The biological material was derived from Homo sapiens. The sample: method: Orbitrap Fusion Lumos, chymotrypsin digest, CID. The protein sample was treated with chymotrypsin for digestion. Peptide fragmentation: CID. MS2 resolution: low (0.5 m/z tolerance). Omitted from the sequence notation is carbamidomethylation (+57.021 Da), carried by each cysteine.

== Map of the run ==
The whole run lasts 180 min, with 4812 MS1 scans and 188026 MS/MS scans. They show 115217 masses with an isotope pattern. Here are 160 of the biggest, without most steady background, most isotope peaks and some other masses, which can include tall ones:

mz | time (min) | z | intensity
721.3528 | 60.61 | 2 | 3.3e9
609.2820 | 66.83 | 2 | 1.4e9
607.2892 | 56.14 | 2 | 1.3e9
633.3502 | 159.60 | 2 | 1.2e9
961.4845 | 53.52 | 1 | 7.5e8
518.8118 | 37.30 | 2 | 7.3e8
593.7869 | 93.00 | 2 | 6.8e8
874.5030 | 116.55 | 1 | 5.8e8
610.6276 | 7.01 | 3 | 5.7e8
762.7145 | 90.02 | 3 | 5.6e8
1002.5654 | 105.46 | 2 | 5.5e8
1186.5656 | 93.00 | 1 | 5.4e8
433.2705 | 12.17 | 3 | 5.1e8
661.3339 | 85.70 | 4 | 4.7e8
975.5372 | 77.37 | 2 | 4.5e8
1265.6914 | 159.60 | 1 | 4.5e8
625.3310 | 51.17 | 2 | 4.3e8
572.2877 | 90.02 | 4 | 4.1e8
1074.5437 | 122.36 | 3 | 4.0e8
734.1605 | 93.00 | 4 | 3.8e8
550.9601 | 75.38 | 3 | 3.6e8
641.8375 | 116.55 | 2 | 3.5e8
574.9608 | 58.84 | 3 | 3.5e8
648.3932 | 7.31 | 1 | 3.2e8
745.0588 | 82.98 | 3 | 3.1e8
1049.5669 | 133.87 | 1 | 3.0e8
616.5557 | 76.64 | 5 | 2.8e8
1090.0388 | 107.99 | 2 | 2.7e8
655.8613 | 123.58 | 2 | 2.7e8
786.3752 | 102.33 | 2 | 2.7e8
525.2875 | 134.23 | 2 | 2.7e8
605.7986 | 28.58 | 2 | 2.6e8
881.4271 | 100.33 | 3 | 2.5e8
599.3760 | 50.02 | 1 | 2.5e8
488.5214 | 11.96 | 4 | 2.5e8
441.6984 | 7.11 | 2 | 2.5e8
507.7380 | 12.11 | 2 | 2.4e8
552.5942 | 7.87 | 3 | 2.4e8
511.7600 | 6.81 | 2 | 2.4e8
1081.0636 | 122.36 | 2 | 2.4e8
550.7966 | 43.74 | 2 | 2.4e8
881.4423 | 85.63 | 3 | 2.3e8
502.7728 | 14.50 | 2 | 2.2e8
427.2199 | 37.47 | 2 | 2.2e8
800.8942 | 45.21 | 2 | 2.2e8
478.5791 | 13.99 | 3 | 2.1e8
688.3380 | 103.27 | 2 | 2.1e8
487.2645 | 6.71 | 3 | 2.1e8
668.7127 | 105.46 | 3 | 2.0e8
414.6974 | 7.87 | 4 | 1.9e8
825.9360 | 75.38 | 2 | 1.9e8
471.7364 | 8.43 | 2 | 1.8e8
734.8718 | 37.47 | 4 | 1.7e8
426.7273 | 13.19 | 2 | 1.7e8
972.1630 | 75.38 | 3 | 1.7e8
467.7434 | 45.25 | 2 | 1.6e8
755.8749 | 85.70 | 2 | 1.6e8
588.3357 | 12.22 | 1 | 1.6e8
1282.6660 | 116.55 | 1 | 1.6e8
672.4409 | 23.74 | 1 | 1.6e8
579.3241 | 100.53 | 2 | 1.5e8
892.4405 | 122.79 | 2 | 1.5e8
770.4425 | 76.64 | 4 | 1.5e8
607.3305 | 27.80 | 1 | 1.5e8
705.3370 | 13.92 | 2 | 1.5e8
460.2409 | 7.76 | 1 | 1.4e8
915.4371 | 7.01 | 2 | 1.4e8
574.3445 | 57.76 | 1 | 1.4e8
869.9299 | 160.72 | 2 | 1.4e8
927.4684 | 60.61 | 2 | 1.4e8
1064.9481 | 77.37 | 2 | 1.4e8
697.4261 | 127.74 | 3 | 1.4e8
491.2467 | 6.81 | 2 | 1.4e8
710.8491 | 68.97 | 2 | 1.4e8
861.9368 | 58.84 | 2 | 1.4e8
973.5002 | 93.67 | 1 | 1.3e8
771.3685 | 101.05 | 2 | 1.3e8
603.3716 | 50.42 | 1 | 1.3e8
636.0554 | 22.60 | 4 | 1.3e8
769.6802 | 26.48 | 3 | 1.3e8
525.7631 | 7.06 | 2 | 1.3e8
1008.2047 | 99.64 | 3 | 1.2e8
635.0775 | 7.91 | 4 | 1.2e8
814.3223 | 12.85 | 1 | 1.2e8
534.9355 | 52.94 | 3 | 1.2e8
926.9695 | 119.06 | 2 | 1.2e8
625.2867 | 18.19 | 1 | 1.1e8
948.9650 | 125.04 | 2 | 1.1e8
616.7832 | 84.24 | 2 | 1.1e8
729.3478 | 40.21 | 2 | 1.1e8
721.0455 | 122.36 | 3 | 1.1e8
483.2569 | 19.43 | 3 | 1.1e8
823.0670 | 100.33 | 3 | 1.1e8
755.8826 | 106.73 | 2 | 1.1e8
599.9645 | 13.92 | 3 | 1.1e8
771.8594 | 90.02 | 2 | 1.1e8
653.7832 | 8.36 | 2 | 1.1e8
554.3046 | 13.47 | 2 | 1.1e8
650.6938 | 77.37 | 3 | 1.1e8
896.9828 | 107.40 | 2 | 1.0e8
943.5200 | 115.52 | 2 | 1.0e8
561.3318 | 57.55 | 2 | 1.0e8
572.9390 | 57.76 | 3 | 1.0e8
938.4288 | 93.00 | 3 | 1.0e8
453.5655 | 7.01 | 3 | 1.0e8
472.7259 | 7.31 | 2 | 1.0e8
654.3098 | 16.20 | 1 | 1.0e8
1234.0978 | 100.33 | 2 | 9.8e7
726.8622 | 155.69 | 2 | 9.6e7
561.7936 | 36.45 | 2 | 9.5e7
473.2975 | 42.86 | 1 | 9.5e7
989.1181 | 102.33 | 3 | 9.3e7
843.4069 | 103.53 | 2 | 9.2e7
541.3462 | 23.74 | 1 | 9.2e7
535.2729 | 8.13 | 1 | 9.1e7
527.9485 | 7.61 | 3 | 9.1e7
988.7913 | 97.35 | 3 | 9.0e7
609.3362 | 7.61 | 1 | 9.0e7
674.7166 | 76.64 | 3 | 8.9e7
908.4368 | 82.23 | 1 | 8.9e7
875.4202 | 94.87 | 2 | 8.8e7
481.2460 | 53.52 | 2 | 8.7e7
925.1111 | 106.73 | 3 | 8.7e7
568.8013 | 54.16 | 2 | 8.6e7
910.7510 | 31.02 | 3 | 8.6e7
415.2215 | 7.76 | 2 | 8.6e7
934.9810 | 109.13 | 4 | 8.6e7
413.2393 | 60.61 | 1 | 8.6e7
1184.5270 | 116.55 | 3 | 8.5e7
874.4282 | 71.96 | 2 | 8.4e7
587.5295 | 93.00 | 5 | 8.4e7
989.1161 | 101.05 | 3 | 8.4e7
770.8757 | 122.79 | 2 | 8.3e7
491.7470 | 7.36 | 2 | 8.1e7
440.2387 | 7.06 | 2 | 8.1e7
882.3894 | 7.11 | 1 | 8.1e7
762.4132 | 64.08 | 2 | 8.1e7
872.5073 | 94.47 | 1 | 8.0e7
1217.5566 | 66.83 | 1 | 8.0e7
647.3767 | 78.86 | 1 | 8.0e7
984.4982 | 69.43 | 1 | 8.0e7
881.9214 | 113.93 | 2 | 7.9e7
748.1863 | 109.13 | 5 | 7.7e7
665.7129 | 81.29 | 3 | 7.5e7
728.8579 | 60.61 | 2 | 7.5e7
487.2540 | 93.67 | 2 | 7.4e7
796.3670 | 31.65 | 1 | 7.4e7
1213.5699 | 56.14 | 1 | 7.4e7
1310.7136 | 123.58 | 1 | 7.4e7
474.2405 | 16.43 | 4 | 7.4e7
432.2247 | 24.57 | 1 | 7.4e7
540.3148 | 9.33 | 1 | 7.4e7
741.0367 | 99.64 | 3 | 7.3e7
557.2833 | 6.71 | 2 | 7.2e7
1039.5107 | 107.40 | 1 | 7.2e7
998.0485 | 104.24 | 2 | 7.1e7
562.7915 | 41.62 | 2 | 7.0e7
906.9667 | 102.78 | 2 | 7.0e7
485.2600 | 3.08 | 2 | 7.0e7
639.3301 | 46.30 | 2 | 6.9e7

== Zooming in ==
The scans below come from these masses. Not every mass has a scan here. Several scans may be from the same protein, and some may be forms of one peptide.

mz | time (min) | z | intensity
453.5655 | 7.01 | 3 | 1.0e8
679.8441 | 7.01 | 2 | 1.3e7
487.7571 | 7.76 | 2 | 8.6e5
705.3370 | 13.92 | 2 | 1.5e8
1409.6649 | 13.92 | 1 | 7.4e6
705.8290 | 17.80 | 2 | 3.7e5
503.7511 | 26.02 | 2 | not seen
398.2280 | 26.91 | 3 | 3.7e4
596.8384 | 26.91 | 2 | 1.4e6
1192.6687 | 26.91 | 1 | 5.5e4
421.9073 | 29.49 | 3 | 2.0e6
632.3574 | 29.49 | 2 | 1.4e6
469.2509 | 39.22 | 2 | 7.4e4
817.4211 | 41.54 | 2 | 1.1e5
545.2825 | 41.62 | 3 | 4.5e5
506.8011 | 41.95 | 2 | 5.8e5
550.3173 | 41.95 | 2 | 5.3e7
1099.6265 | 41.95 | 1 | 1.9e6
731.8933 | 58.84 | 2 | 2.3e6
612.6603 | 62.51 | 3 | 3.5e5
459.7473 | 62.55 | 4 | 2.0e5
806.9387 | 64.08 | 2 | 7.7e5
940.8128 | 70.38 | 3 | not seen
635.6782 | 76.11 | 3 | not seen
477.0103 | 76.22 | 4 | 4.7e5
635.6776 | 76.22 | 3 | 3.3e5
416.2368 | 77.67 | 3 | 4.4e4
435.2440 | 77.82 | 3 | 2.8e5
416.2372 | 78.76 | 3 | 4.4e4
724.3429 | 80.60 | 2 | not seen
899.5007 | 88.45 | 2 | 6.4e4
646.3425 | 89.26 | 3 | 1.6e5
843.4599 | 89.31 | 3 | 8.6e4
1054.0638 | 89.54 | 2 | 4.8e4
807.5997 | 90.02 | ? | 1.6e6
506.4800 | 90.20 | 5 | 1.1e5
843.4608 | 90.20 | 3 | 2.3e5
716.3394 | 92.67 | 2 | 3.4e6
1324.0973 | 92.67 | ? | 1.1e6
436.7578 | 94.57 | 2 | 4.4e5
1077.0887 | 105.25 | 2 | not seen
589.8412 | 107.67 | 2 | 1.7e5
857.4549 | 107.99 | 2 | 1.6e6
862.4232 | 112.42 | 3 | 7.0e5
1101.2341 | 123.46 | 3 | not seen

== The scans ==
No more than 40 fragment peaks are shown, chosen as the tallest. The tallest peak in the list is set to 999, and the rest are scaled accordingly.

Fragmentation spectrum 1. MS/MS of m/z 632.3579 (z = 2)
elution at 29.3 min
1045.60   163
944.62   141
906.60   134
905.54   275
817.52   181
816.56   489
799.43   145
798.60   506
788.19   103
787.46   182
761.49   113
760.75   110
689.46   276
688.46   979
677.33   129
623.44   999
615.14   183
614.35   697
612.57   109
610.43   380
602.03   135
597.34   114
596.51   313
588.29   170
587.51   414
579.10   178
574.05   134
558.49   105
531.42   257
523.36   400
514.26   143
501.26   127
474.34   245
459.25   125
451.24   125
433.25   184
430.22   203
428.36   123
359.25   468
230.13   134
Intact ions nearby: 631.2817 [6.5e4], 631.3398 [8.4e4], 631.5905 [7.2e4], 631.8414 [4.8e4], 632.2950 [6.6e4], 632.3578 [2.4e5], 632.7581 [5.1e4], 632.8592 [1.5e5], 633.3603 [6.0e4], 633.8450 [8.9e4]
Putative peptide: AFTQKTIDRLA 0.99
Peaks accounted for: y(3) (359.25), b(4)-H2O (430.22), y(4) (474.34), y(9)^2 (523.36), b(9)^2 (531.42), y(5) (587.51), precursor-H2O^2 (623.44), b(6) (677.33), y(6) (688.46), y(6) iso1 (689.46), y(7) (816.56), y(7) iso1 (817.52), b(8) (905.54), b(8) iso1 (906.60), y(8) (944.62), y(9) (1045.60)

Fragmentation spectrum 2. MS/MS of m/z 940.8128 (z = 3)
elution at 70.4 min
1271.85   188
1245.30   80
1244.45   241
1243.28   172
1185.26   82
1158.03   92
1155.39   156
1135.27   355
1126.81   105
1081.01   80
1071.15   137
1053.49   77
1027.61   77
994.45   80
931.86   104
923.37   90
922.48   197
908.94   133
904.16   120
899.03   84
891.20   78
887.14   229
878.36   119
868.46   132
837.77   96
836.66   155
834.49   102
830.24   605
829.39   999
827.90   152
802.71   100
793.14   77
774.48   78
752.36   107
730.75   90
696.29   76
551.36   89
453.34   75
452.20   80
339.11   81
Putative peptide: not identified

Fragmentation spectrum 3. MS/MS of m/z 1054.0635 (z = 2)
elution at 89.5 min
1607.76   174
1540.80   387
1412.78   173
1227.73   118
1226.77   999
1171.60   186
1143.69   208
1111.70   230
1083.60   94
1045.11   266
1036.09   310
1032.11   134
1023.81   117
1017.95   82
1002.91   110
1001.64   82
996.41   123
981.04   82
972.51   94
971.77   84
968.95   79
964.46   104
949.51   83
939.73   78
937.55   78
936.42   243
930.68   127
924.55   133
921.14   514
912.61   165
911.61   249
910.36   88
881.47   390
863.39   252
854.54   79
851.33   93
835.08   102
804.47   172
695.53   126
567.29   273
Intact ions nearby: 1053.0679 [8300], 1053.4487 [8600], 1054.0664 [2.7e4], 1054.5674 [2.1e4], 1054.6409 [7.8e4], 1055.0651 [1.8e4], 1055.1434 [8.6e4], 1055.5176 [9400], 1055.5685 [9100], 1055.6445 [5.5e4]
Putative peptide: AVTSILRVAAEDWKKGDTF 0.99
Peaks accounted for: y(5) (567.29), y(6) (695.53), b(15)^2 (835.08), b(16)-H2O^2 (854.54), y(7)-H2O or b(16)^2 (863.39), y(7) (881.47), b(9) (911.61), b(9) iso1 (912.61), b(17)^2 (921.14), y(17)^2 (968.95), b(18)^2 (971.77), y(8) (996.41), precursor-H2O^2 (1045.11), b(11) (1111.70), b(12) (1226.77), b(12) iso1 (1227.73), b(13) (1412.78), b(14) (1540.80)

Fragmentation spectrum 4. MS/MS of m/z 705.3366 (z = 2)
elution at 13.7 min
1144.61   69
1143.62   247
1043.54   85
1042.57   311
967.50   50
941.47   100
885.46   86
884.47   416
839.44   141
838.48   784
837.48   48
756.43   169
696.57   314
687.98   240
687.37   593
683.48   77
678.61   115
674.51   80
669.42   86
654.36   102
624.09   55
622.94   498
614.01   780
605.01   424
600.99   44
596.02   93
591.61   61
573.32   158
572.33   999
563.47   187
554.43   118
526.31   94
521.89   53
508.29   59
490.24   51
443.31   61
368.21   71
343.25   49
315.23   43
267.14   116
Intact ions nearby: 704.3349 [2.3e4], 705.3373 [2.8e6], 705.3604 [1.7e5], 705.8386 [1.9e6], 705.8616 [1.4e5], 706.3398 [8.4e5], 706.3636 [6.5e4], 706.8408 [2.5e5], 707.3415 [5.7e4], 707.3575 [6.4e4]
Putative peptide: ASRQEPSQGTTTF 0.99
Peaks accounted for: y(2) (267.14), b(3) (315.23), y(3) (368.21), b(4) (443.31), y(5)-H2O (508.29), b(10)^2 (521.89), y(5) (526.31), b(5)-H2O (554.43), b(5) (572.33), b(5) iso1 (573.32), b(12)^2 (622.94), y(6) (654.36), b(6) (669.42), precursor-H2O^2 (696.57), b(7) (756.43), y(8) (838.48), y(8) iso1 (839.44), b(8) (884.47), b(8) iso1 (885.46), b(9) (941.47), y(9) (967.50), b(10) (1042.57), b(10) iso1 (1043.54), b(11) (1143.62), b(11) iso1 (1144.61)

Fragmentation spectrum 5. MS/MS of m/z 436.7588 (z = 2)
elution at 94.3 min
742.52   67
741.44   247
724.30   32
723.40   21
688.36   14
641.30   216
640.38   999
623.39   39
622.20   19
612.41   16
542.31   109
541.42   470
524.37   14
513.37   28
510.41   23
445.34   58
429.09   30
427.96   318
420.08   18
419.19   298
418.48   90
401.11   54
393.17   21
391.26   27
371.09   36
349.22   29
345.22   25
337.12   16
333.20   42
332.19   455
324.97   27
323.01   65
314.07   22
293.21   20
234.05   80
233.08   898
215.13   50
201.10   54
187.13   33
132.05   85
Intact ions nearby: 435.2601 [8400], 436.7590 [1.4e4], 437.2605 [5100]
Putative peptide: ALNELVTL 0.95
Peaks accounted for: y(1) (132.05), y(2)-H2O (215.13), y(2) (233.08), y(3) (332.19), precursor-H2O^2 (427.96), y(4) (445.34), a(5) (513.37), b(5) (541.42), b(5) iso1 (542.31), b(6)-NH3 (623.39), b(6) (640.38), b(6) iso1 (641.30), y(6) (688.36), b(7)-H2O (723.40), b(7)-NH3 (724.30), b(7) (741.44), b(7) iso1 (742.52)

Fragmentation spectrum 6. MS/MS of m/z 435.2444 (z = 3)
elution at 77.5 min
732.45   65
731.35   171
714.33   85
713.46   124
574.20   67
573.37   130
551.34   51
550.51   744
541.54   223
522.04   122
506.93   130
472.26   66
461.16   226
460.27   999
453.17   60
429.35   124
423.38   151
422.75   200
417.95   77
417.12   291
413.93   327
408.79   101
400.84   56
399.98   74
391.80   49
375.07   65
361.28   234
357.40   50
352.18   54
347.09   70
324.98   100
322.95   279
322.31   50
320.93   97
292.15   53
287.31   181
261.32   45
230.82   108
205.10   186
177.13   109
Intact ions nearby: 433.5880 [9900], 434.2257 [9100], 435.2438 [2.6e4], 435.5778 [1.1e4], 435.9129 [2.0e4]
Putative peptide: GFSPKDVLVRW 0.99
Peaks accounted for: a(2) (177.13), y(1) or b(2) (205.10), y(3)^2 (230.82), y(4)^2 (287.31), b(3) (292.15), y(2) (361.28), b(8)-H2O^2 (413.93), b(8)^2 (422.75), precursor-H2O^3 (429.35), y(3) (460.27), y(3) iso1 (461.16), b(9)^2 (472.26), y(8)^2 (506.93), b(10)-H2O^2 or y(9)-H2O^2 (541.54), y(9)^2 or b(10)^2 (550.51), y(4) (573.37), b(7) (731.35), b(7) iso1 (732.45)

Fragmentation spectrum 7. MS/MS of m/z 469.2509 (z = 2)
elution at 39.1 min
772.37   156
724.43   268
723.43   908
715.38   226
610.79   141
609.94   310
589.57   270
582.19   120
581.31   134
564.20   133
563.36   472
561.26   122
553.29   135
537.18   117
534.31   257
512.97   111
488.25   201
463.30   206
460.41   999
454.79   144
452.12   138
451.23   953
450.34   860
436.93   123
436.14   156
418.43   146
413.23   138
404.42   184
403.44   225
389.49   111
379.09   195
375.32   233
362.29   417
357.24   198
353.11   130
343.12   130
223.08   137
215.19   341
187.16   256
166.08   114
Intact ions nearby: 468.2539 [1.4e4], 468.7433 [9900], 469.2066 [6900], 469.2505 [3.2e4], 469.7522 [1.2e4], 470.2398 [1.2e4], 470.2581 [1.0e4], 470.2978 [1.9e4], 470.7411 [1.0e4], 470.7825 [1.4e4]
Putative peptide: LTCLARGF 0.99
Peaks accounted for: y(1) (166.08), a(2) (187.16), b(2) (215.19), y(2) (223.08), b(3)-H2O (357.24), y(6)^2 (362.29), b(3) (375.32), y(3) (379.09), y(4) (450.34), precursor-H2O^2 (460.41), b(4) (488.25), y(5) (563.36), y(5) iso1 (564.20), b(6) (715.38), y(6) (723.43), y(6) iso1 (724.43), b(7) (772.37)

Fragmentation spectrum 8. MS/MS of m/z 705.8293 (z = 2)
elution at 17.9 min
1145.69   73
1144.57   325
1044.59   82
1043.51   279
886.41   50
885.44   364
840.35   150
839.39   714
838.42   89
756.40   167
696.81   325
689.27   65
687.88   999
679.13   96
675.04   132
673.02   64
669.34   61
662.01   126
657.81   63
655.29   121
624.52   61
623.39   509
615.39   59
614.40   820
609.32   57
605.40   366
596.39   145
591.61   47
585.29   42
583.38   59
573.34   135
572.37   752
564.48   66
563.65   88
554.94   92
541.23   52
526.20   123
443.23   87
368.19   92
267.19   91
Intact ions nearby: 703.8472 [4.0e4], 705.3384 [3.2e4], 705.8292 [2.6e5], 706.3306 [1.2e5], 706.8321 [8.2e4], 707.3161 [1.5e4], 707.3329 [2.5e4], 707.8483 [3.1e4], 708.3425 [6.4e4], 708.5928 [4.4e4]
Compared with scan 4, the neutral mass is about 0.99 Da heavier. Shared peaks include scan 4's b(4), b(5), b(6), b(7), b(12)^2, y(2), y(3) and y(5).
Putative peptide: ASRQEPSQ[+0.9840]GTTTF 0.99
Peaks accounted for: y(2) (267.19), y(3) (368.19), b(4) (443.23), y(5) (526.20), b(5) (572.37), b(5) iso1 (573.34), b(12)^2 (623.39), y(6) (655.29), b(6) (669.34), precursor-H2O^2 (696.81), b(7) (756.40), y(8) (839.39), y(8) iso1 (840.35), b(8) (885.44), b(8) iso1 (886.41), b(10) (1043.51), b(10) iso1 (1044.59), b(11) (1144.57), b(11) iso1 (1145.69)

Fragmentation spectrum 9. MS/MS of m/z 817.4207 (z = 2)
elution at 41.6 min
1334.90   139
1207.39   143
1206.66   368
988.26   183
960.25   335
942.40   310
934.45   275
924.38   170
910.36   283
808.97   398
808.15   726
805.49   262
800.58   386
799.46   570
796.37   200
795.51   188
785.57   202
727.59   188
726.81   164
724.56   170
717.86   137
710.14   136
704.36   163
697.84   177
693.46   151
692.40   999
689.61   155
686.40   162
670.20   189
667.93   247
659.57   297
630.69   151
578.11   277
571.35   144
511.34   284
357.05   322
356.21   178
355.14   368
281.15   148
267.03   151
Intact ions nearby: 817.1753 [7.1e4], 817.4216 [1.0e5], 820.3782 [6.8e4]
Putative peptide: WLQGSQELPREKY 0.99
Peaks accounted for: y(11)^2 (667.93), y(5) (692.40), y(5) iso1 (693.46), y(12)^2 (724.56), y(6) (805.49), precursor-H2O^2 (808.15), y(7) (934.45), b(8) (942.40), y(10) (1206.66)

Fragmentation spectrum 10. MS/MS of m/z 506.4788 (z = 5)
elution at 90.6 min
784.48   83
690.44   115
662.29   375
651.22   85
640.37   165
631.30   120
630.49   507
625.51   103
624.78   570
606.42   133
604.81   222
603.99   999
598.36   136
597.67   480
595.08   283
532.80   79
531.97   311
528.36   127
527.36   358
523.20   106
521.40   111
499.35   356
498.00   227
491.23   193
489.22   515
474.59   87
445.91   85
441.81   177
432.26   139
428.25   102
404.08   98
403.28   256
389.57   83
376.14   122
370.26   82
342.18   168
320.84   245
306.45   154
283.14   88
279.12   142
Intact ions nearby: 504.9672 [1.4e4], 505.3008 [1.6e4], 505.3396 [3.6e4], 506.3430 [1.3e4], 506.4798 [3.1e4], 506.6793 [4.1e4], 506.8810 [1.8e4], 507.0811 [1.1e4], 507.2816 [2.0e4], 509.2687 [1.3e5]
Putative peptide: SPKDVLVRWLQGSQELPREKY 0.99
Peaks accounted for: b(6)^2 (320.84), b(7)^2 (370.26), y(6)^2 or y(10)^3 (403.28), b(4) (428.25), b(5) (527.36), b(5) iso1 (528.36), y(8)^2 (531.97), b(10)^2 or y(14)^3 (597.67), y(10)^2 (603.99), y(15)^3 (630.49), b(6) (640.37), b(11)^2 (662.29), b(12)^2 (690.44)

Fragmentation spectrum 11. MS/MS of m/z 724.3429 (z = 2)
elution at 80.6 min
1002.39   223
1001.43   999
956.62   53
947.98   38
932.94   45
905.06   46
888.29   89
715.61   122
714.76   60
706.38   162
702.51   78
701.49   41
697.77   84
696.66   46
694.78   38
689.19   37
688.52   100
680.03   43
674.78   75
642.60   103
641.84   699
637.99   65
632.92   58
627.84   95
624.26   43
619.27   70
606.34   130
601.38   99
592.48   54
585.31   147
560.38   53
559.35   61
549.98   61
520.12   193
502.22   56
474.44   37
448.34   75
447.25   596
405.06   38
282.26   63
Putative peptide: SCM[+15.9949]VGHEALPLAF 0.98
Peaks accounted for: y(4) (447.25), y(4) iso1 (448.34), b(11)^2 (606.34), b(12)^2 (641.84), precursor-H2O^2 (715.61), b(8) (888.29), b(9) (1001.43), b(9) iso1 (1002.39)

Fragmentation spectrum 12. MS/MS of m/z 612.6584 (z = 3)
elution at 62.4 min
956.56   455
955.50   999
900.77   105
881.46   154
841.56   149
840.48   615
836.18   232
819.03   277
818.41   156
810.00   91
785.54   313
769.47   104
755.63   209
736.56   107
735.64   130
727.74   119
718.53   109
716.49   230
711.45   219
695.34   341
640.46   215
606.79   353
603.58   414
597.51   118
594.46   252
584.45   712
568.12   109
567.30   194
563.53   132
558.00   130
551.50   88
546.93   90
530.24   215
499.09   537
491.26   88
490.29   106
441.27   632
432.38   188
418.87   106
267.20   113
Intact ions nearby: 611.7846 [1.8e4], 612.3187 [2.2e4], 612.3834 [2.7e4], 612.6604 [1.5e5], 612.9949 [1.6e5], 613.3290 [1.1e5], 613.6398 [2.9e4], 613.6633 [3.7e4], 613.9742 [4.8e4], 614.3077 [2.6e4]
Against scan 3, this peptide measures about 271.16 Da lighter. The peaks in common include that scan's y(5), y(6) and y(7). Shifted by that mass, divided by the ion's charge: scan 3's b(9) to 640.46 (b(6) here), b(11) to 840.48 (b(8) here), b(12) to 955.50 (b(9) here), b(17)^2 to 785.54 (b(14)^2 here), b(18)^2 to 836.18 (b(15)^2 here).
Putative peptide: SILRVAAEDWKKGDTF 0.99
Peaks accounted for: y(2) (267.20), y(7)^2 (441.27), y(8)^2 (499.09), y(9)^2 (563.53), y(5) (567.30), precursor-H2O^3 (606.79), b(6) (640.46), y(6) (695.34), b(7) (711.45), b(14)^2 (785.54), y(14)^2 (818.41), b(15)^2 (836.18), b(8) (840.48), b(8) iso1 (841.56), y(7) (881.46), b(9) (955.50), b(9) iso1 (956.56)

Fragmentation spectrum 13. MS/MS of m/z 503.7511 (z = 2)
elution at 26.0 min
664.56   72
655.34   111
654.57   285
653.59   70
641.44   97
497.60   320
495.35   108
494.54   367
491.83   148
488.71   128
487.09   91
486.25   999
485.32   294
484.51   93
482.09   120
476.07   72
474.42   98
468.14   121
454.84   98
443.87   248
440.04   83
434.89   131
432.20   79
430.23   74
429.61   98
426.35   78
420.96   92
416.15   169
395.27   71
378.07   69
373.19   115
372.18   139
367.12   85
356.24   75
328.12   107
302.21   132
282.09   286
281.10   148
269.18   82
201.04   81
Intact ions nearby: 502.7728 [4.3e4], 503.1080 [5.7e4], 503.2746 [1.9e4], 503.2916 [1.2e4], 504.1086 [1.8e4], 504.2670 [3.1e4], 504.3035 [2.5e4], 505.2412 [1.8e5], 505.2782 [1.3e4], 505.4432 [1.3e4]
Putative peptide: none found

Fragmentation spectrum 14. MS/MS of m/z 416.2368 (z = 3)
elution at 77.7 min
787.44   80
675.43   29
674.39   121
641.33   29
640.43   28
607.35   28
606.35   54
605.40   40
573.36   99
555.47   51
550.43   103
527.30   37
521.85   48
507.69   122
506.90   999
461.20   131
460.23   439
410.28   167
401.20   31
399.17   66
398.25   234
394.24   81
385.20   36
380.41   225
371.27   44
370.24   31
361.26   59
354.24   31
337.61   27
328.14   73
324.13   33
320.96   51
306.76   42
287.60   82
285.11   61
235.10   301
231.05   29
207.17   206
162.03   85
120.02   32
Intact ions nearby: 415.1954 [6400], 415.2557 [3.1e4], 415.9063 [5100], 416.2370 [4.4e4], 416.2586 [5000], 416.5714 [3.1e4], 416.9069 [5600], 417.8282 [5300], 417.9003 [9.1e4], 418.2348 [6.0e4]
Against scan 6, the neutral mass is about 57.02 Da lighter. The peaks in common include scan 6's y(2), y(4) and y(8)^2. Shifted by that mass: scan 6's b(3) to 235.10 (b(2) here), b(7) to 674.39 (b(6) here).
Putative peptide: FSPKDVLVRW 0.99
Peaks accounted for: a(2) (207.17), b(2) (235.10), b(6)^2 (337.61), y(2) (361.26), y(6)^2 or b(7)^2 (394.24), precursor-H2O^3 (410.28), y(3) or b(4) (460.23), y(8)^2 (506.90), b(9)^2 (521.85), y(9)^2 (550.43), y(4) (573.36), b(6) (674.39), b(6) iso1 (675.43)

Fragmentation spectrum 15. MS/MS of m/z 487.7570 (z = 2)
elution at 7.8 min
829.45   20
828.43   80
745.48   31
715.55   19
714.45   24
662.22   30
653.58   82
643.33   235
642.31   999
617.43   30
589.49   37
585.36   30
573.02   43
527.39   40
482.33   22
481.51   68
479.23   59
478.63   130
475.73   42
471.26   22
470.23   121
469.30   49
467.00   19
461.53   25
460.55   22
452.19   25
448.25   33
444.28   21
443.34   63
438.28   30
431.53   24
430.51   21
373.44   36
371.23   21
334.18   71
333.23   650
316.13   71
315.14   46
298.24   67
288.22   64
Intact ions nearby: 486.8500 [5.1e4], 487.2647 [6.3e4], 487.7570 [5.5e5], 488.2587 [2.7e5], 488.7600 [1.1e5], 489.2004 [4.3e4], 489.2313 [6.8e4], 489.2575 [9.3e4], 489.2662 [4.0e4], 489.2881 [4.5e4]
Putative peptide: RVAAEDWK 0.70
Peaks accounted for: y(2) (333.23), y(3) (448.25), precursor-H2O^2 (478.63), b(5) (527.39), b(6) (642.31), b(6) iso1 (643.33), b(7) (828.43), b(7) iso1 (829.45)

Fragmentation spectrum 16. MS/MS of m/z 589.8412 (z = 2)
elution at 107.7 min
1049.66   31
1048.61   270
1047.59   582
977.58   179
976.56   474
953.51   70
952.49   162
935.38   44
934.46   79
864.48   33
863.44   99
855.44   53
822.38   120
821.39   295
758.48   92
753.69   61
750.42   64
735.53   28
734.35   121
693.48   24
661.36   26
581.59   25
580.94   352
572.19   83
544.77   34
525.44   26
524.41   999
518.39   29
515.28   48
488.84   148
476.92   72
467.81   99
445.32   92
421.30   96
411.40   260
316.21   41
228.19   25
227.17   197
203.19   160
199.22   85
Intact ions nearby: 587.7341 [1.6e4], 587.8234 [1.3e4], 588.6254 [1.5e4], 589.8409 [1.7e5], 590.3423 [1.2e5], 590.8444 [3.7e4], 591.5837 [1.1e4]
Putative peptide: LLPPPSEELAL 0.90
Peaks accounted for: a(2) (199.22), y(2) (203.19), b(2) (227.17), y(3) (316.21), b(4) (421.30), y(4) (445.32), b(5) (518.39), precursor-H2O^2 (580.94), y(6) (661.36), b(7) (734.35), b(7) iso1 (735.53), y(7) (758.48), y(8) (855.44), b(8) (863.44), b(8) iso1 (864.48), y(9)-H2O (934.46), y(9)-H2O iso1 (935.38), y(9) (952.49), y(9) iso1 (953.51), b(9) (976.56), b(9) iso1 (977.58), b(10) (1047.59), b(10) iso1 (1048.61)

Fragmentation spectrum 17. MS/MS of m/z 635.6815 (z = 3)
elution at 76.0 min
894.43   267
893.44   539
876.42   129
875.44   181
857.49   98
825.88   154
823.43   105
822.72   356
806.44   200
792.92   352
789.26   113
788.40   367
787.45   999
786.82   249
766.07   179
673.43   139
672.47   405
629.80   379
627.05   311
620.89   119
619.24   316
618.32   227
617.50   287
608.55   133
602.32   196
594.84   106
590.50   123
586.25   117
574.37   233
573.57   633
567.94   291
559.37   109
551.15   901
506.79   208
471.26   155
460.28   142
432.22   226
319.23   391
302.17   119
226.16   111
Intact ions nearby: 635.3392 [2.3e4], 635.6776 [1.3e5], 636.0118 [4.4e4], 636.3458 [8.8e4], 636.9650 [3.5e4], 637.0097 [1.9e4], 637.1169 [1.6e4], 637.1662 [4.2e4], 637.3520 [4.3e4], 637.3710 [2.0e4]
Compared with scan 6, the neutral mass is about 601.31 Da heavier. Recurring here: that scan's y(3), y(4) and y(8)^2. Shifted by that mass: that scan's b(3) to 893.44 (b(8) here).
Putative peptide: TCLARGFSPKDVLVRW 0.90
Peaks accounted for: y(3) (460.28), y(8)^2 (506.79), b(15)^3 (567.94), y(4) (573.57), b(5) (602.32), b(11)-H2O^2 (608.55), b(11)^2 (617.50), precursor-H2O^3 (629.80), y(5) (672.47), y(5) iso1 (673.43), y(13)^2 (766.07), y(6) (787.45), y(6) iso1 (788.40), b(7) (806.44), y(14)^2 (822.72), b(8)-H2O (875.44), b(8)-H2O iso1 (876.42), b(8) (893.44), b(8) iso1 (894.43)

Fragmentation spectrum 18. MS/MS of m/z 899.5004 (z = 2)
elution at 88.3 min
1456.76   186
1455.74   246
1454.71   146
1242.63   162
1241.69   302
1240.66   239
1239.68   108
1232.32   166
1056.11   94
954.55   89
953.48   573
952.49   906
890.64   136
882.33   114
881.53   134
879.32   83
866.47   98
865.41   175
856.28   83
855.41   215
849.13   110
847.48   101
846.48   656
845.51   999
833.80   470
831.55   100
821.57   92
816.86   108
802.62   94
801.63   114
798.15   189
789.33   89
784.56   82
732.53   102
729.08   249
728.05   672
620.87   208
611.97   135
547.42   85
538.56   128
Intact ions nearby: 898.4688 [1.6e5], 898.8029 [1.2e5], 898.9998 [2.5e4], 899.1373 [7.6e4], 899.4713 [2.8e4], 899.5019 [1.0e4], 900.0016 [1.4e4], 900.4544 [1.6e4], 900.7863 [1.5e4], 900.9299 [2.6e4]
Putative peptide: RPEVHLLPPPSEELAL picked at isotope +1 0.90
Peaks accounted for: b(6) (732.53), b(14)^2 (798.15), b(15)^2 (833.80), b(7) (845.51), b(7) iso1 (846.48), y(8) (855.41), y(8) iso1 (856.28), y(9) (952.49), y(9) iso1 (953.48)

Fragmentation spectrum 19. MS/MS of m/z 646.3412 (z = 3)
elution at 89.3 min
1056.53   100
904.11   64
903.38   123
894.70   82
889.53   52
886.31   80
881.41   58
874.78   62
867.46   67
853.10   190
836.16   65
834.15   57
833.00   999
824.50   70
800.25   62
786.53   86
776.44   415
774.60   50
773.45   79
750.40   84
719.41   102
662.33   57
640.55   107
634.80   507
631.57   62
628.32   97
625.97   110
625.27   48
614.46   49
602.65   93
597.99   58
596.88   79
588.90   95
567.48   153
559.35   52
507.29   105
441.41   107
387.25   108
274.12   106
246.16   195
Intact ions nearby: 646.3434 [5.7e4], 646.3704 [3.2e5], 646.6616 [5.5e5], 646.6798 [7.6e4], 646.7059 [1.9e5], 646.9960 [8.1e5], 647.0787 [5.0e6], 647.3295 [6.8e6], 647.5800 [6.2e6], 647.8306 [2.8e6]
Against scan 12, this peptide measures about 101.05 Da heavier. The peaks in common include that scan's y(5), y(7) and y(7)^2. Moved by the same mass, divided by the ion's charge: scan 12's b(9) to 1056.53 (b(10) here), b(14)^2 to 836.16 (b(15)^2 here).
Putative peptide: TSILRVAAEDWKKGDTF 0.80
Peaks accounted for: a(3) (274.12), a(4) (387.25), y(7)^2 (441.41), y(5) (567.48), y(11)-H2O^2 (625.27), y(11)^2 (634.80), precursor-H2O^3 (640.55), b(13)^2 (750.40), b(15)^2 (836.16), y(7) (881.41), b(10) (1056.53)

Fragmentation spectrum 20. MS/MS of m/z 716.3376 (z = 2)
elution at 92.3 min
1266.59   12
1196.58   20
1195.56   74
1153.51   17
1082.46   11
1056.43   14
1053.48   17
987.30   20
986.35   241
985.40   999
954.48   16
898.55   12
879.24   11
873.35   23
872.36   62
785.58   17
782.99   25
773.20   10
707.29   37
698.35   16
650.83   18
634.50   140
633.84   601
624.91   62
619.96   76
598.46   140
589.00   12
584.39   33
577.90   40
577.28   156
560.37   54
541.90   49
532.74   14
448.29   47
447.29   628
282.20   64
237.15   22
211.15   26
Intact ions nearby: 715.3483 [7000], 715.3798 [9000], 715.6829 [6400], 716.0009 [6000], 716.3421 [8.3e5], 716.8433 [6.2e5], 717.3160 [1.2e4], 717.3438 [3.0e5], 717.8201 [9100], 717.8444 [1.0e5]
Relative to scan 11, the neutral mass is about 16.01 Da lighter. Shared peaks include that scan's y(4). Shifted by that mass, divided by the ion's charge: that scan's b(8) to 872.36, b(9) to 985.40, b(11)^2 to 598.46, b(12)^2 to 633.84.
Putative peptide: SCMVGHEALPLAF 0.90
Peaks accounted for: y(2) (237.15), y(4) (447.29), y(4) iso1 (448.29), b(10)^2 (541.90), y(5) (560.37), b(11)^2 (598.46), b(12)^2 (633.84), precursor-H2O^2 (707.29), b(8) (872.36), b(8) iso1 (873.35), b(9) (985.40), b(9) iso1 (986.35), b(10) (1082.46), b(11) (1195.56), b(11) iso1 (1196.58), b(12) (1266.59)

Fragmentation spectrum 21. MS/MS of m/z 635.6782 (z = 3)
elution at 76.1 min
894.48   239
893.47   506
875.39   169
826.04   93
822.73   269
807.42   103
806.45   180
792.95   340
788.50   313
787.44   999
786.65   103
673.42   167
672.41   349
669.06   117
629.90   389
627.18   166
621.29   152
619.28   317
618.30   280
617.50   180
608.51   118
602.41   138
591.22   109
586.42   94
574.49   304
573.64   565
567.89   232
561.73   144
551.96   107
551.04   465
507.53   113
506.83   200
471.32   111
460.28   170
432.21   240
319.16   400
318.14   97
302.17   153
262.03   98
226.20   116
The same precursor as scan 17 and at about the same time. Shared peaks include that scan's b(7), b(8), b(11)^2, y(3), y(5), y(6), y(8)^2 and y(14)^2.
Putative peptide: TCLARGFSPKDVLVRW 0.99
Peaks accounted for: b(2) (262.03), y(3) (460.28), y(8)^2 (506.83), b(5) (602.41), b(11)-H2O^2 (608.51), b(11)^2 (617.50), precursor-H2O^3 (629.90), y(5) (672.41), y(5) iso1 (673.42), y(6) (787.44), y(6) iso1 (788.50), b(7) (806.45), b(7) iso1 (807.42), y(14)^2 (822.73), b(8)-H2O (875.39), b(8) (893.47), b(8) iso1 (894.48)

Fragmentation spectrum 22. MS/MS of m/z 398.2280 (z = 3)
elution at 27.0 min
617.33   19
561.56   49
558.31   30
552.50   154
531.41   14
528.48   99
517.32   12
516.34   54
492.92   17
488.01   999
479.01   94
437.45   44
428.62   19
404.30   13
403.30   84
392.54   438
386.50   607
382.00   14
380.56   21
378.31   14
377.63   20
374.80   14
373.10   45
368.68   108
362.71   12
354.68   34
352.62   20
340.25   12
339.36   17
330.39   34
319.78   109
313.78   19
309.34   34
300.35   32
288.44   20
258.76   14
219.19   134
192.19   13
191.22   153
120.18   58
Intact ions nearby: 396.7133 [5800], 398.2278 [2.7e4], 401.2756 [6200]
Compared with scan 1, the neutral mass is about 71.04 Da lighter. Shifted by that mass, divided by the ion's charge: scan 1's y(4) to 403.30 (y(3) here), y(5) to 516.34 (y(4) here), y(9)^2 to 488.01 (y(8)^2 here).
Putative peptide: AFTQKTIDRL 0.99
Peaks accounted for: Imm-F (120.18), a(2) (191.22), b(2) (219.19), y(5)-H2O^2 (300.35), y(5)^2 (309.34), b(6)-H2O^2 (330.39), precursor-H2O^3 (392.54), y(3) (403.30), y(3) iso1 (404.30), y(7)^2 (437.45), y(8)-H2O^2 (479.01), y(8)^2 (488.01), y(4) (516.34), y(4) iso1 (517.32), y(9)-H2O^2 (552.50), b(5)-H2O (558.31), y(9)^2 (561.56)

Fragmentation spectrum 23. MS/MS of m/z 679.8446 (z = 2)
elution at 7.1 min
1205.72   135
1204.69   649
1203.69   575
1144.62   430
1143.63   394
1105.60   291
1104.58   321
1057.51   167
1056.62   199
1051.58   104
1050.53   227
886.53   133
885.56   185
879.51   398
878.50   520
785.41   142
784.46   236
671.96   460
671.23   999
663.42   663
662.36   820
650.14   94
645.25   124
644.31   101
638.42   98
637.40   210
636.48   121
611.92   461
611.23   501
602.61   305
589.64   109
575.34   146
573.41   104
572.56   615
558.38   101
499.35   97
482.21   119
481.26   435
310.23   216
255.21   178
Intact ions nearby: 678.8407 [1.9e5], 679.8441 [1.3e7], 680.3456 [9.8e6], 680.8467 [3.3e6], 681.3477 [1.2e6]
Putative peptide: SKSGNTFRPEVH 0.99
Peaks accounted for: y(2) (255.21), y(4) (481.26), y(4) iso1 (482.21), b(6)-NH3 (558.38), y(10)^2 (572.56), b(6) (575.34), b(11)^2 (602.61), y(11)^2 (636.48), y(5) (637.40), y(5) iso1 (638.42), precursor-H2O^2 (671.23), y(6) (784.46), y(6) iso1 (785.41), b(8) (878.50), y(7) (885.56), y(7) iso1 (886.53), y(9) (1056.62), y(9) iso1 (1057.51), b(10) (1104.58), y(10) (1143.63), b(11) (1203.69)

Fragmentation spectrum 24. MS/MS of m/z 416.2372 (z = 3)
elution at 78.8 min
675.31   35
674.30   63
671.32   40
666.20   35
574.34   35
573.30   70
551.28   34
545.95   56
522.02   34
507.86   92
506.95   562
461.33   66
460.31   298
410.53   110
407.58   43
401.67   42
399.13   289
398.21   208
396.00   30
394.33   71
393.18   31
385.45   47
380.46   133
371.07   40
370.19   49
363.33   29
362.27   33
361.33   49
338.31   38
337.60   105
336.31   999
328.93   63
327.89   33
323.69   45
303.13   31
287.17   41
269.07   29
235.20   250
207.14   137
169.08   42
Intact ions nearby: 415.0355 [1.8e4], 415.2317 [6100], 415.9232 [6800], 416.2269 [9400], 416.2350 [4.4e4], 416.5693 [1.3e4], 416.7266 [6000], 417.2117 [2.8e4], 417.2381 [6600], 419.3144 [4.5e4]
The same precursor as scan 14. The peaks in common include scan 14's b(2), b(6), b(6)^2, b(9)^2, y(2), y(4) and y(8)^2.
Putative peptide: FSPKDVLVRW 0.99
Peaks accounted for: a(2) (207.14), b(2) (235.20), y(5)^2 (336.31), b(6)^2 (337.60), y(2) (361.33), precursor-H2O^3 (410.53), y(3) or b(4) (460.31), y(8)^2 (506.95), b(9)^2 (522.02), y(4) (573.30), y(4) iso1 (574.34), b(6) (674.30), b(6) iso1 (675.31)

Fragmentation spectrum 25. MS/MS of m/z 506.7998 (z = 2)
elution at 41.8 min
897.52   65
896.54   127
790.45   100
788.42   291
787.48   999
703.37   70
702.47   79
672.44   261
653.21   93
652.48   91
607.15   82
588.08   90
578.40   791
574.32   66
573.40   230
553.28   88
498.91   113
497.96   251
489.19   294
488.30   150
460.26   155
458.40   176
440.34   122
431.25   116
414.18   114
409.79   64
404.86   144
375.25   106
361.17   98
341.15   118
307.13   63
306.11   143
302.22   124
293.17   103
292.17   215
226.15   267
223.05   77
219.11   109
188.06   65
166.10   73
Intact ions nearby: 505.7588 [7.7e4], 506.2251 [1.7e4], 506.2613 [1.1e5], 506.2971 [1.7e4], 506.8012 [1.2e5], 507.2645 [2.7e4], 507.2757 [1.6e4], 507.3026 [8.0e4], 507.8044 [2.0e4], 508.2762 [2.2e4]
Relative to scan 14, the neutral mass is about 234.10 Da lighter. Recurring here: scan 14's y(2) and y(4). Shifted by that mass, divided by the ion's charge: that scan's b(6) to 440.34 (b(4) here), b(9)^2 to 404.86 (b(7)^2 here).
Putative peptide: PKDVLVRW 0.99
Peaks accounted for: y(1)-NH3 (188.06), b(2) (226.15), b(3) (341.15), y(2) (361.17), b(7)^2 (404.86), b(4) (440.34), y(7)^2 (458.40), y(3) (460.26), precursor-H2O^2 (497.96), b(5) (553.28), y(4) (573.40), y(4) iso1 (574.32), b(6) (652.48), y(5) (672.44), y(6) (787.48), y(6) iso1 (788.42), b(7)-H2O (790.45)

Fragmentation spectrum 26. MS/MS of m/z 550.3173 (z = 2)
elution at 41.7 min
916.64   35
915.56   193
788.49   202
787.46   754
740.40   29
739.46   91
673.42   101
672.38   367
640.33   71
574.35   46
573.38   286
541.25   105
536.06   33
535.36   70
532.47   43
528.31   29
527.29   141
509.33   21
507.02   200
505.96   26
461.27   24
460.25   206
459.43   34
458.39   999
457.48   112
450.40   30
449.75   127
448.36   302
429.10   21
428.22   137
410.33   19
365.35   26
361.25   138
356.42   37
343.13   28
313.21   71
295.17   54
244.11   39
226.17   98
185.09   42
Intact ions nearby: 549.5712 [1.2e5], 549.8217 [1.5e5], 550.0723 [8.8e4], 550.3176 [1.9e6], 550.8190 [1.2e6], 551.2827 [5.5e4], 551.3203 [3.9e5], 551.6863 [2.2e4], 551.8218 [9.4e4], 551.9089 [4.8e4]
Relative to scan 25, this peptide measures about 87.04 Da heavier. The two peak together, so the shorter may have broken off the longer in the ion source. Recurring here: that scan's y(2), y(3), y(4), y(5), y(6) and y(7)^2. Shifted by that mass: scan 25's b(2) to 313.21 (b(3) here), b(3) to 428.22 (b(4) here), b(4) to 527.29 (b(5) here), b(5) to 640.33 (b(6) here), b(6) to 739.46 (b(7) here).
Putative peptide: SPKDVLVRW 0.99
Peaks accounted for: b(2) (185.09), b(3)-H2O (295.17), b(3) (313.21), y(2)-H2O (343.13), y(2) (361.25), b(4)-H2O (410.33), b(4) (428.22), b(4) iso1 (429.10), b(8)^2 (448.36), y(7)^2 (458.39), y(3) (460.25), y(3) iso1 (461.27), y(8)^2 (507.02), b(5)-H2O (509.33), b(5) (527.29), b(5) iso1 (528.31), precursor-H2O^2 (541.25), y(4) (573.38), y(4) iso1 (574.35), b(6) (640.33), y(5) (672.38), y(5) iso1 (673.42), b(7) (739.46), b(7) iso1 (740.40), y(6) (787.46), y(6) iso1 (788.49), y(7) (915.56), y(7) iso1 (916.64)

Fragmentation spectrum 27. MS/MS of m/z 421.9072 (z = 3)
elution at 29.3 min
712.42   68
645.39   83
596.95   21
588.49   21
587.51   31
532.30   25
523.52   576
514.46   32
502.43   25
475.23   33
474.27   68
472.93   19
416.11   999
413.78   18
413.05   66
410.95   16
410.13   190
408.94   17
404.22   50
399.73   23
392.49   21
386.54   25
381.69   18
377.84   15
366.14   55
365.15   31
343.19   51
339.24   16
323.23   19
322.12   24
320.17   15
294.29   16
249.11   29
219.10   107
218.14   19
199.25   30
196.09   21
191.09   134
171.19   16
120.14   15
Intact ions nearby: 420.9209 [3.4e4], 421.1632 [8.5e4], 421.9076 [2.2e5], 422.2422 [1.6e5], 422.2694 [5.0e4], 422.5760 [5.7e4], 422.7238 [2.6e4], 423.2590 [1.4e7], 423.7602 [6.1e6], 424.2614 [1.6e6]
The same neutral mass as scan 1, at another charge and at about the same time. Shared peaks include scan 1's y(4), y(5) and y(9)^2.
Putative peptide: AFTQKTIDRLA 0.99
Peaks accounted for: a(2) (191.09), b(2) (219.10), precursor-H2O^3 (416.11), y(4) (474.27), y(9)^2 (523.52), y(5) (587.51), y(10)^2 (596.95)

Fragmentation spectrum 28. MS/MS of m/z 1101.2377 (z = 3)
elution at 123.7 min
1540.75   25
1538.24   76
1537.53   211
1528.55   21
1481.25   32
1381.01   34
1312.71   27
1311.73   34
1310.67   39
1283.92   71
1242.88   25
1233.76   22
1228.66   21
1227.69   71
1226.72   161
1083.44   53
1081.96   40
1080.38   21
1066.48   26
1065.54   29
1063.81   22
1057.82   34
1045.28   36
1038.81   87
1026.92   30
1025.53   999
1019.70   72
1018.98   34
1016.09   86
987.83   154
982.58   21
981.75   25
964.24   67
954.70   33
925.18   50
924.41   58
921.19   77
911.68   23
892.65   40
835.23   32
Relative to scan 3, the neutral mass is about 1194.58 Da heavier. Recurring here: that scan's b(9), b(12) and b(14).
Putative peptide: AVTSILRVAAEDWKKGDTFSCMVGHEALPL 0.90
Peaks accounted for: b(9) (911.68), b(27)^3 (987.83), b(28)^3 (1025.53), y(18)^2 or y(28)-H2O^3 (1038.81), b(19)^2 (1045.28), b(12) (1226.72), b(12) iso1 (1227.69), b(28)^2 (1537.53), b(14) (1540.75)

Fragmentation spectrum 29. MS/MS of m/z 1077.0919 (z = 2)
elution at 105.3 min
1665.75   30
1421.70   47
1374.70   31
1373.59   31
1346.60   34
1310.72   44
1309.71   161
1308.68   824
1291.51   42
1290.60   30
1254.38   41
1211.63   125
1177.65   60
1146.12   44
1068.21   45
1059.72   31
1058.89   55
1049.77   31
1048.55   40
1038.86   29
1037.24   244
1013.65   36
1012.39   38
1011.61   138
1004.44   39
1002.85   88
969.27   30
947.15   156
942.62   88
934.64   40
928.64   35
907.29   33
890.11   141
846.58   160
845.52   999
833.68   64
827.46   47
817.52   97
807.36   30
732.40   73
Putative peptide: RPEVHLLPPPSEELALNEL 0.90
Peaks accounted for: b(6) (732.40), a(7) (817.52), b(7)-H2O (827.46), b(7) (845.52), b(7) iso1 (846.58), b(16)^2 (890.11), b(8) (942.62), b(17)^2 (947.15), a(9) or b(18)^2 (1011.61), precursor-H2O^2 (1068.21), y(11) (1211.63), y(12)-H2O (1290.60), y(12) (1308.68), y(12) iso1 (1309.71), y(13) (1421.70)

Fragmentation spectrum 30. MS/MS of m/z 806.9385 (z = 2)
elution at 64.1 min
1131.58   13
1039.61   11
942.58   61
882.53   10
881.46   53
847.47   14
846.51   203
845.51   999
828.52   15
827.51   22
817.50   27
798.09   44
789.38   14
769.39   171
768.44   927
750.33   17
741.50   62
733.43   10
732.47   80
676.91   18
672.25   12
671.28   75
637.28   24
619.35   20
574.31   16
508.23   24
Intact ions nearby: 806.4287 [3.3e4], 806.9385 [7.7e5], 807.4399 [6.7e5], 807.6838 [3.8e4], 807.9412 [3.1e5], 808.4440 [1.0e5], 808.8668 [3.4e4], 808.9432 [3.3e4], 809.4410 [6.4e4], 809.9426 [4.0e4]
Relative to scan 29, the neutral mass is about 540.31 Da lighter. The peaks in common include that scan's b(6), b(7) and b(8). Moved by the same mass: scan 29's y(11) to 671.28 (y(6) here), y(12) to 768.44 (y(7) here), y(13) to 881.46 (y(8) here).
Putative peptide: RPEVHLLPPPSEEL 0.99
Peaks accounted for: y(5) (574.31), b(5) (619.35), y(6) (671.28), y(6) iso1 (672.25), b(6) (732.47), b(6) iso1 (733.43), b(13)^2 (741.50), y(7) (768.44), y(7) iso1 (769.39), precursor-H2O^2 (798.09), a(7) (817.50), b(7)-H2O (827.51), b(7) (845.51), b(7) iso1 (846.51), y(8) (881.46), y(8) iso1 (882.53), b(8) (942.58), b(9) (1039.61)

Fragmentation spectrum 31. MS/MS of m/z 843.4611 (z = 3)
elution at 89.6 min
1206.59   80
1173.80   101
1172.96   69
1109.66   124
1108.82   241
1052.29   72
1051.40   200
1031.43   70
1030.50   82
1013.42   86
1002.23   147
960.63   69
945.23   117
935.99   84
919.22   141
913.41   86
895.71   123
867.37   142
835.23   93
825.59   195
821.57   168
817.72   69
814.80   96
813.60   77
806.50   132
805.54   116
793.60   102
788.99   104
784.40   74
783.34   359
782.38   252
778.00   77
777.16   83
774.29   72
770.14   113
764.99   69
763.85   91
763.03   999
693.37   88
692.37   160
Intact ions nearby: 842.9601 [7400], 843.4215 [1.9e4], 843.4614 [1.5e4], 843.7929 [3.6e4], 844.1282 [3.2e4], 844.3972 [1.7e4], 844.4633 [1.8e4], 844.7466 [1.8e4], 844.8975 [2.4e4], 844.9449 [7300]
Relative to scan 9, this peptide measures about 894.53 Da heavier. Recurring here: scan 9's y(5), y(6) and y(10).
Putative peptide: SPKDVLVRWLQGSQELPREKY 0.99
Peaks accounted for: y(5) (692.37), y(5) iso1 (693.37), y(19)^3 (782.38), b(20)^3 (783.34), y(6) (805.54), y(20)^3 (814.80), y(13)^2 (817.72), y(14)^2 or b(8) (895.71), b(16)^2 (919.22), y(15)^2 (945.23), y(17)^2 (1051.40), y(18)^2 (1108.82), y(19)^2 (1172.96), y(10) (1206.59)

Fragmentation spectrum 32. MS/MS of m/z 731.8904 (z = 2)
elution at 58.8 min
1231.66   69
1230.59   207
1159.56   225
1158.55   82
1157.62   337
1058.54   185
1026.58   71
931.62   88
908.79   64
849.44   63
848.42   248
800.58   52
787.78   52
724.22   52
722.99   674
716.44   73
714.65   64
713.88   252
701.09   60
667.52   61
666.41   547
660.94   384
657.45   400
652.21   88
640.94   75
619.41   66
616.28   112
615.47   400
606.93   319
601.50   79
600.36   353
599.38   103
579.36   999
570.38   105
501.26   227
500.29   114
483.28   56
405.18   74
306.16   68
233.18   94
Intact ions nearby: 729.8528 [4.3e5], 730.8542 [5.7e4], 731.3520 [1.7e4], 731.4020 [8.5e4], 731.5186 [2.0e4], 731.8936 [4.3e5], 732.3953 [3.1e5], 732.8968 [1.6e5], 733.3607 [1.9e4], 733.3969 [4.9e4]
Putative peptide: AAYPESKTPLTATL 0.99
Peaks accounted for: y(2) (233.18), b(3) (306.16), y(4) (405.18), y(5)-H2O (500.29), y(5)-NH3 (501.26), y(11)-H2O^2 (570.38), y(11)^2 (579.36), y(6) (615.47), y(6) iso1 (616.28), b(6) (619.41), y(12)^2 (660.94), b(13)^2 (666.41), y(7) (716.44), precursor-H2O^2 (722.99), b(8) (848.42), b(8) iso1 (849.44), y(9) (931.62), b(10) (1058.54), y(11) (1157.62), y(11) iso1 (1158.55), b(11) (1159.56), b(12) (1230.59), b(12) iso1 (1231.66)

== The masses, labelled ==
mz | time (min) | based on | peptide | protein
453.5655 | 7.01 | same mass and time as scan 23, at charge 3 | SKSGNTFRPEVH | IGHA1
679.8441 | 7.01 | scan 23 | SKSGNTFRPEVH | IGHA1
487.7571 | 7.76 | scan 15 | RVAAEDWK (uncertain) | IGHA1 (or a close relative), if the peptide is right
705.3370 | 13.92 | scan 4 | ASRQEPSQGTTTF | IGHA1
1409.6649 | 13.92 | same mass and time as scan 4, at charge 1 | ASRQEPSQGTTTF | IGHA1
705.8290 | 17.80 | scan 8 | ASRQEPSQ[+0.9840]GTTTF | IGHA1
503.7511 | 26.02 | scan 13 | unlabelled | -
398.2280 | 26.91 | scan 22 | AFTQKTIDRL | IGHA1 (or a close relative)
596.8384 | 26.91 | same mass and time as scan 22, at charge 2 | AFTQKTIDRL | IGHA1 (or a close relative)
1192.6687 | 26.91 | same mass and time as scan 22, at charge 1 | AFTQKTIDRL | IGHA1 (or a close relative)
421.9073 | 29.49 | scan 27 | AFTQKTIDRLA | IGHA1 (or a close relative)
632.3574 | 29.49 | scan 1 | AFTQKTIDRLA | IGHA1 (or a close relative)
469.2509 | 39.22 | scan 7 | LTCLARGF | IGHA1 (or a close relative)
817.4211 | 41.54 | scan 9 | WLQGSQELPREKY | IGHA1 (or a close relative)
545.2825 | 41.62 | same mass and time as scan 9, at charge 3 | WLQGSQELPREKY | IGHA1 (or a close relative)
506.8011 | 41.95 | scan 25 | PKDVLVRW | IGHA1 (or a close relative)
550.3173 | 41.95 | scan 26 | SPKDVLVRW | IGHA1 (or a close relative)
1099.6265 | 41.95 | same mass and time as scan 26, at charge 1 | SPKDVLVRW | IGHA1 (or a close relative)
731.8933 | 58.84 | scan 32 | AAYPESKTPLTATL | IGHA1
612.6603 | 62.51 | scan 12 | SILRVAAEDWKKGDTF | IGHA1
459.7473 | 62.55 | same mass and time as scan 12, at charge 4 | SILRVAAEDWKKGDTF | IGHA1
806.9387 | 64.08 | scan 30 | RPEVHLLPPPSEEL | IGHA1 (or a close relative)
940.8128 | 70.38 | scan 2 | unlabelled | -
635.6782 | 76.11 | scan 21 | TCLARGFSPKDVLVRW | IGHA1 (or a close relative)
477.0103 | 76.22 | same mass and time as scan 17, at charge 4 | TCLARGFSPKDVLVRW | IGHA1 (or a close relative)
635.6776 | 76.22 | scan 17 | TCLARGFSPKDVLVRW | IGHA1 (or a close relative)
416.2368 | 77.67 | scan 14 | FSPKDVLVRW | IGHA1 (or a close relative)
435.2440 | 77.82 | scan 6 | GFSPKDVLVRW | IGHA1 (or a close relative)
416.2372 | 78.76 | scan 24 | FSPKDVLVRW | IGHA1 (or a close relative)
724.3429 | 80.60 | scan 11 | SCM[+15.9949]VGHEALPLAF | IGHA1 (or a close relative)
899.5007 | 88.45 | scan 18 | RPEVHLLPPPSEELAL picked at isotope +1 | IGHA1 (or a close relative)
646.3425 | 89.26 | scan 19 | TSILRVAAEDWKKGDTF (uncertain) | IGHA1, if the peptide is right
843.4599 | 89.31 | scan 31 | SPKDVLVRWLQGSQELPREKY | IGHA1 (or a close relative)
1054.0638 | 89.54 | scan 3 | AVTSILRVAAEDWKKGDTF | IGHA1
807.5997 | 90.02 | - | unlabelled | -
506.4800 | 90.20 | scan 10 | SPKDVLVRWLQGSQELPREKY | IGHA1 (or a close relative)
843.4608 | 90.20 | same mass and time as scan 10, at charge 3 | SPKDVLVRWLQGSQELPREKY | IGHA1 (or a close relative)
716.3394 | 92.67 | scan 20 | SCMVGHEALPLAF | IGHA1 (or a close relative)
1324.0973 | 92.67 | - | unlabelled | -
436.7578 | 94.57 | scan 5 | ALNELVTL | IGHA1 (or a close relative)
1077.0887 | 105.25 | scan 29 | RPEVHLLPPPSEELALNEL | IGHA1 (or a close relative)
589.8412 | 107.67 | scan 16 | LLPPPSEELAL | IGHA1 (or a close relative)
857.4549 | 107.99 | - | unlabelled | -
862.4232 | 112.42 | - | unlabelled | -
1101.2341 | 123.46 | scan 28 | AVTSILRVAAEDWKKGDTFSCMVGHEALPL | IGHA1

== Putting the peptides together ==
- Scans 1, 3, 4, 5, 6, 7, 8, 9, 10, 11, 12, 14, 16, 17, 18, 20, 21, 22, 23, 24, 25, 26, 27, 28, 29, 30, 31 and 32: 22 peptides of Immunoglobulin heavy constant alpha 1 (IGHA1, P01876). These scans cover residues 206-276 and 280-333 of its 398 residues. 16 of the peptides could also come from a close relative. Scans 15 and 19 may belong here too.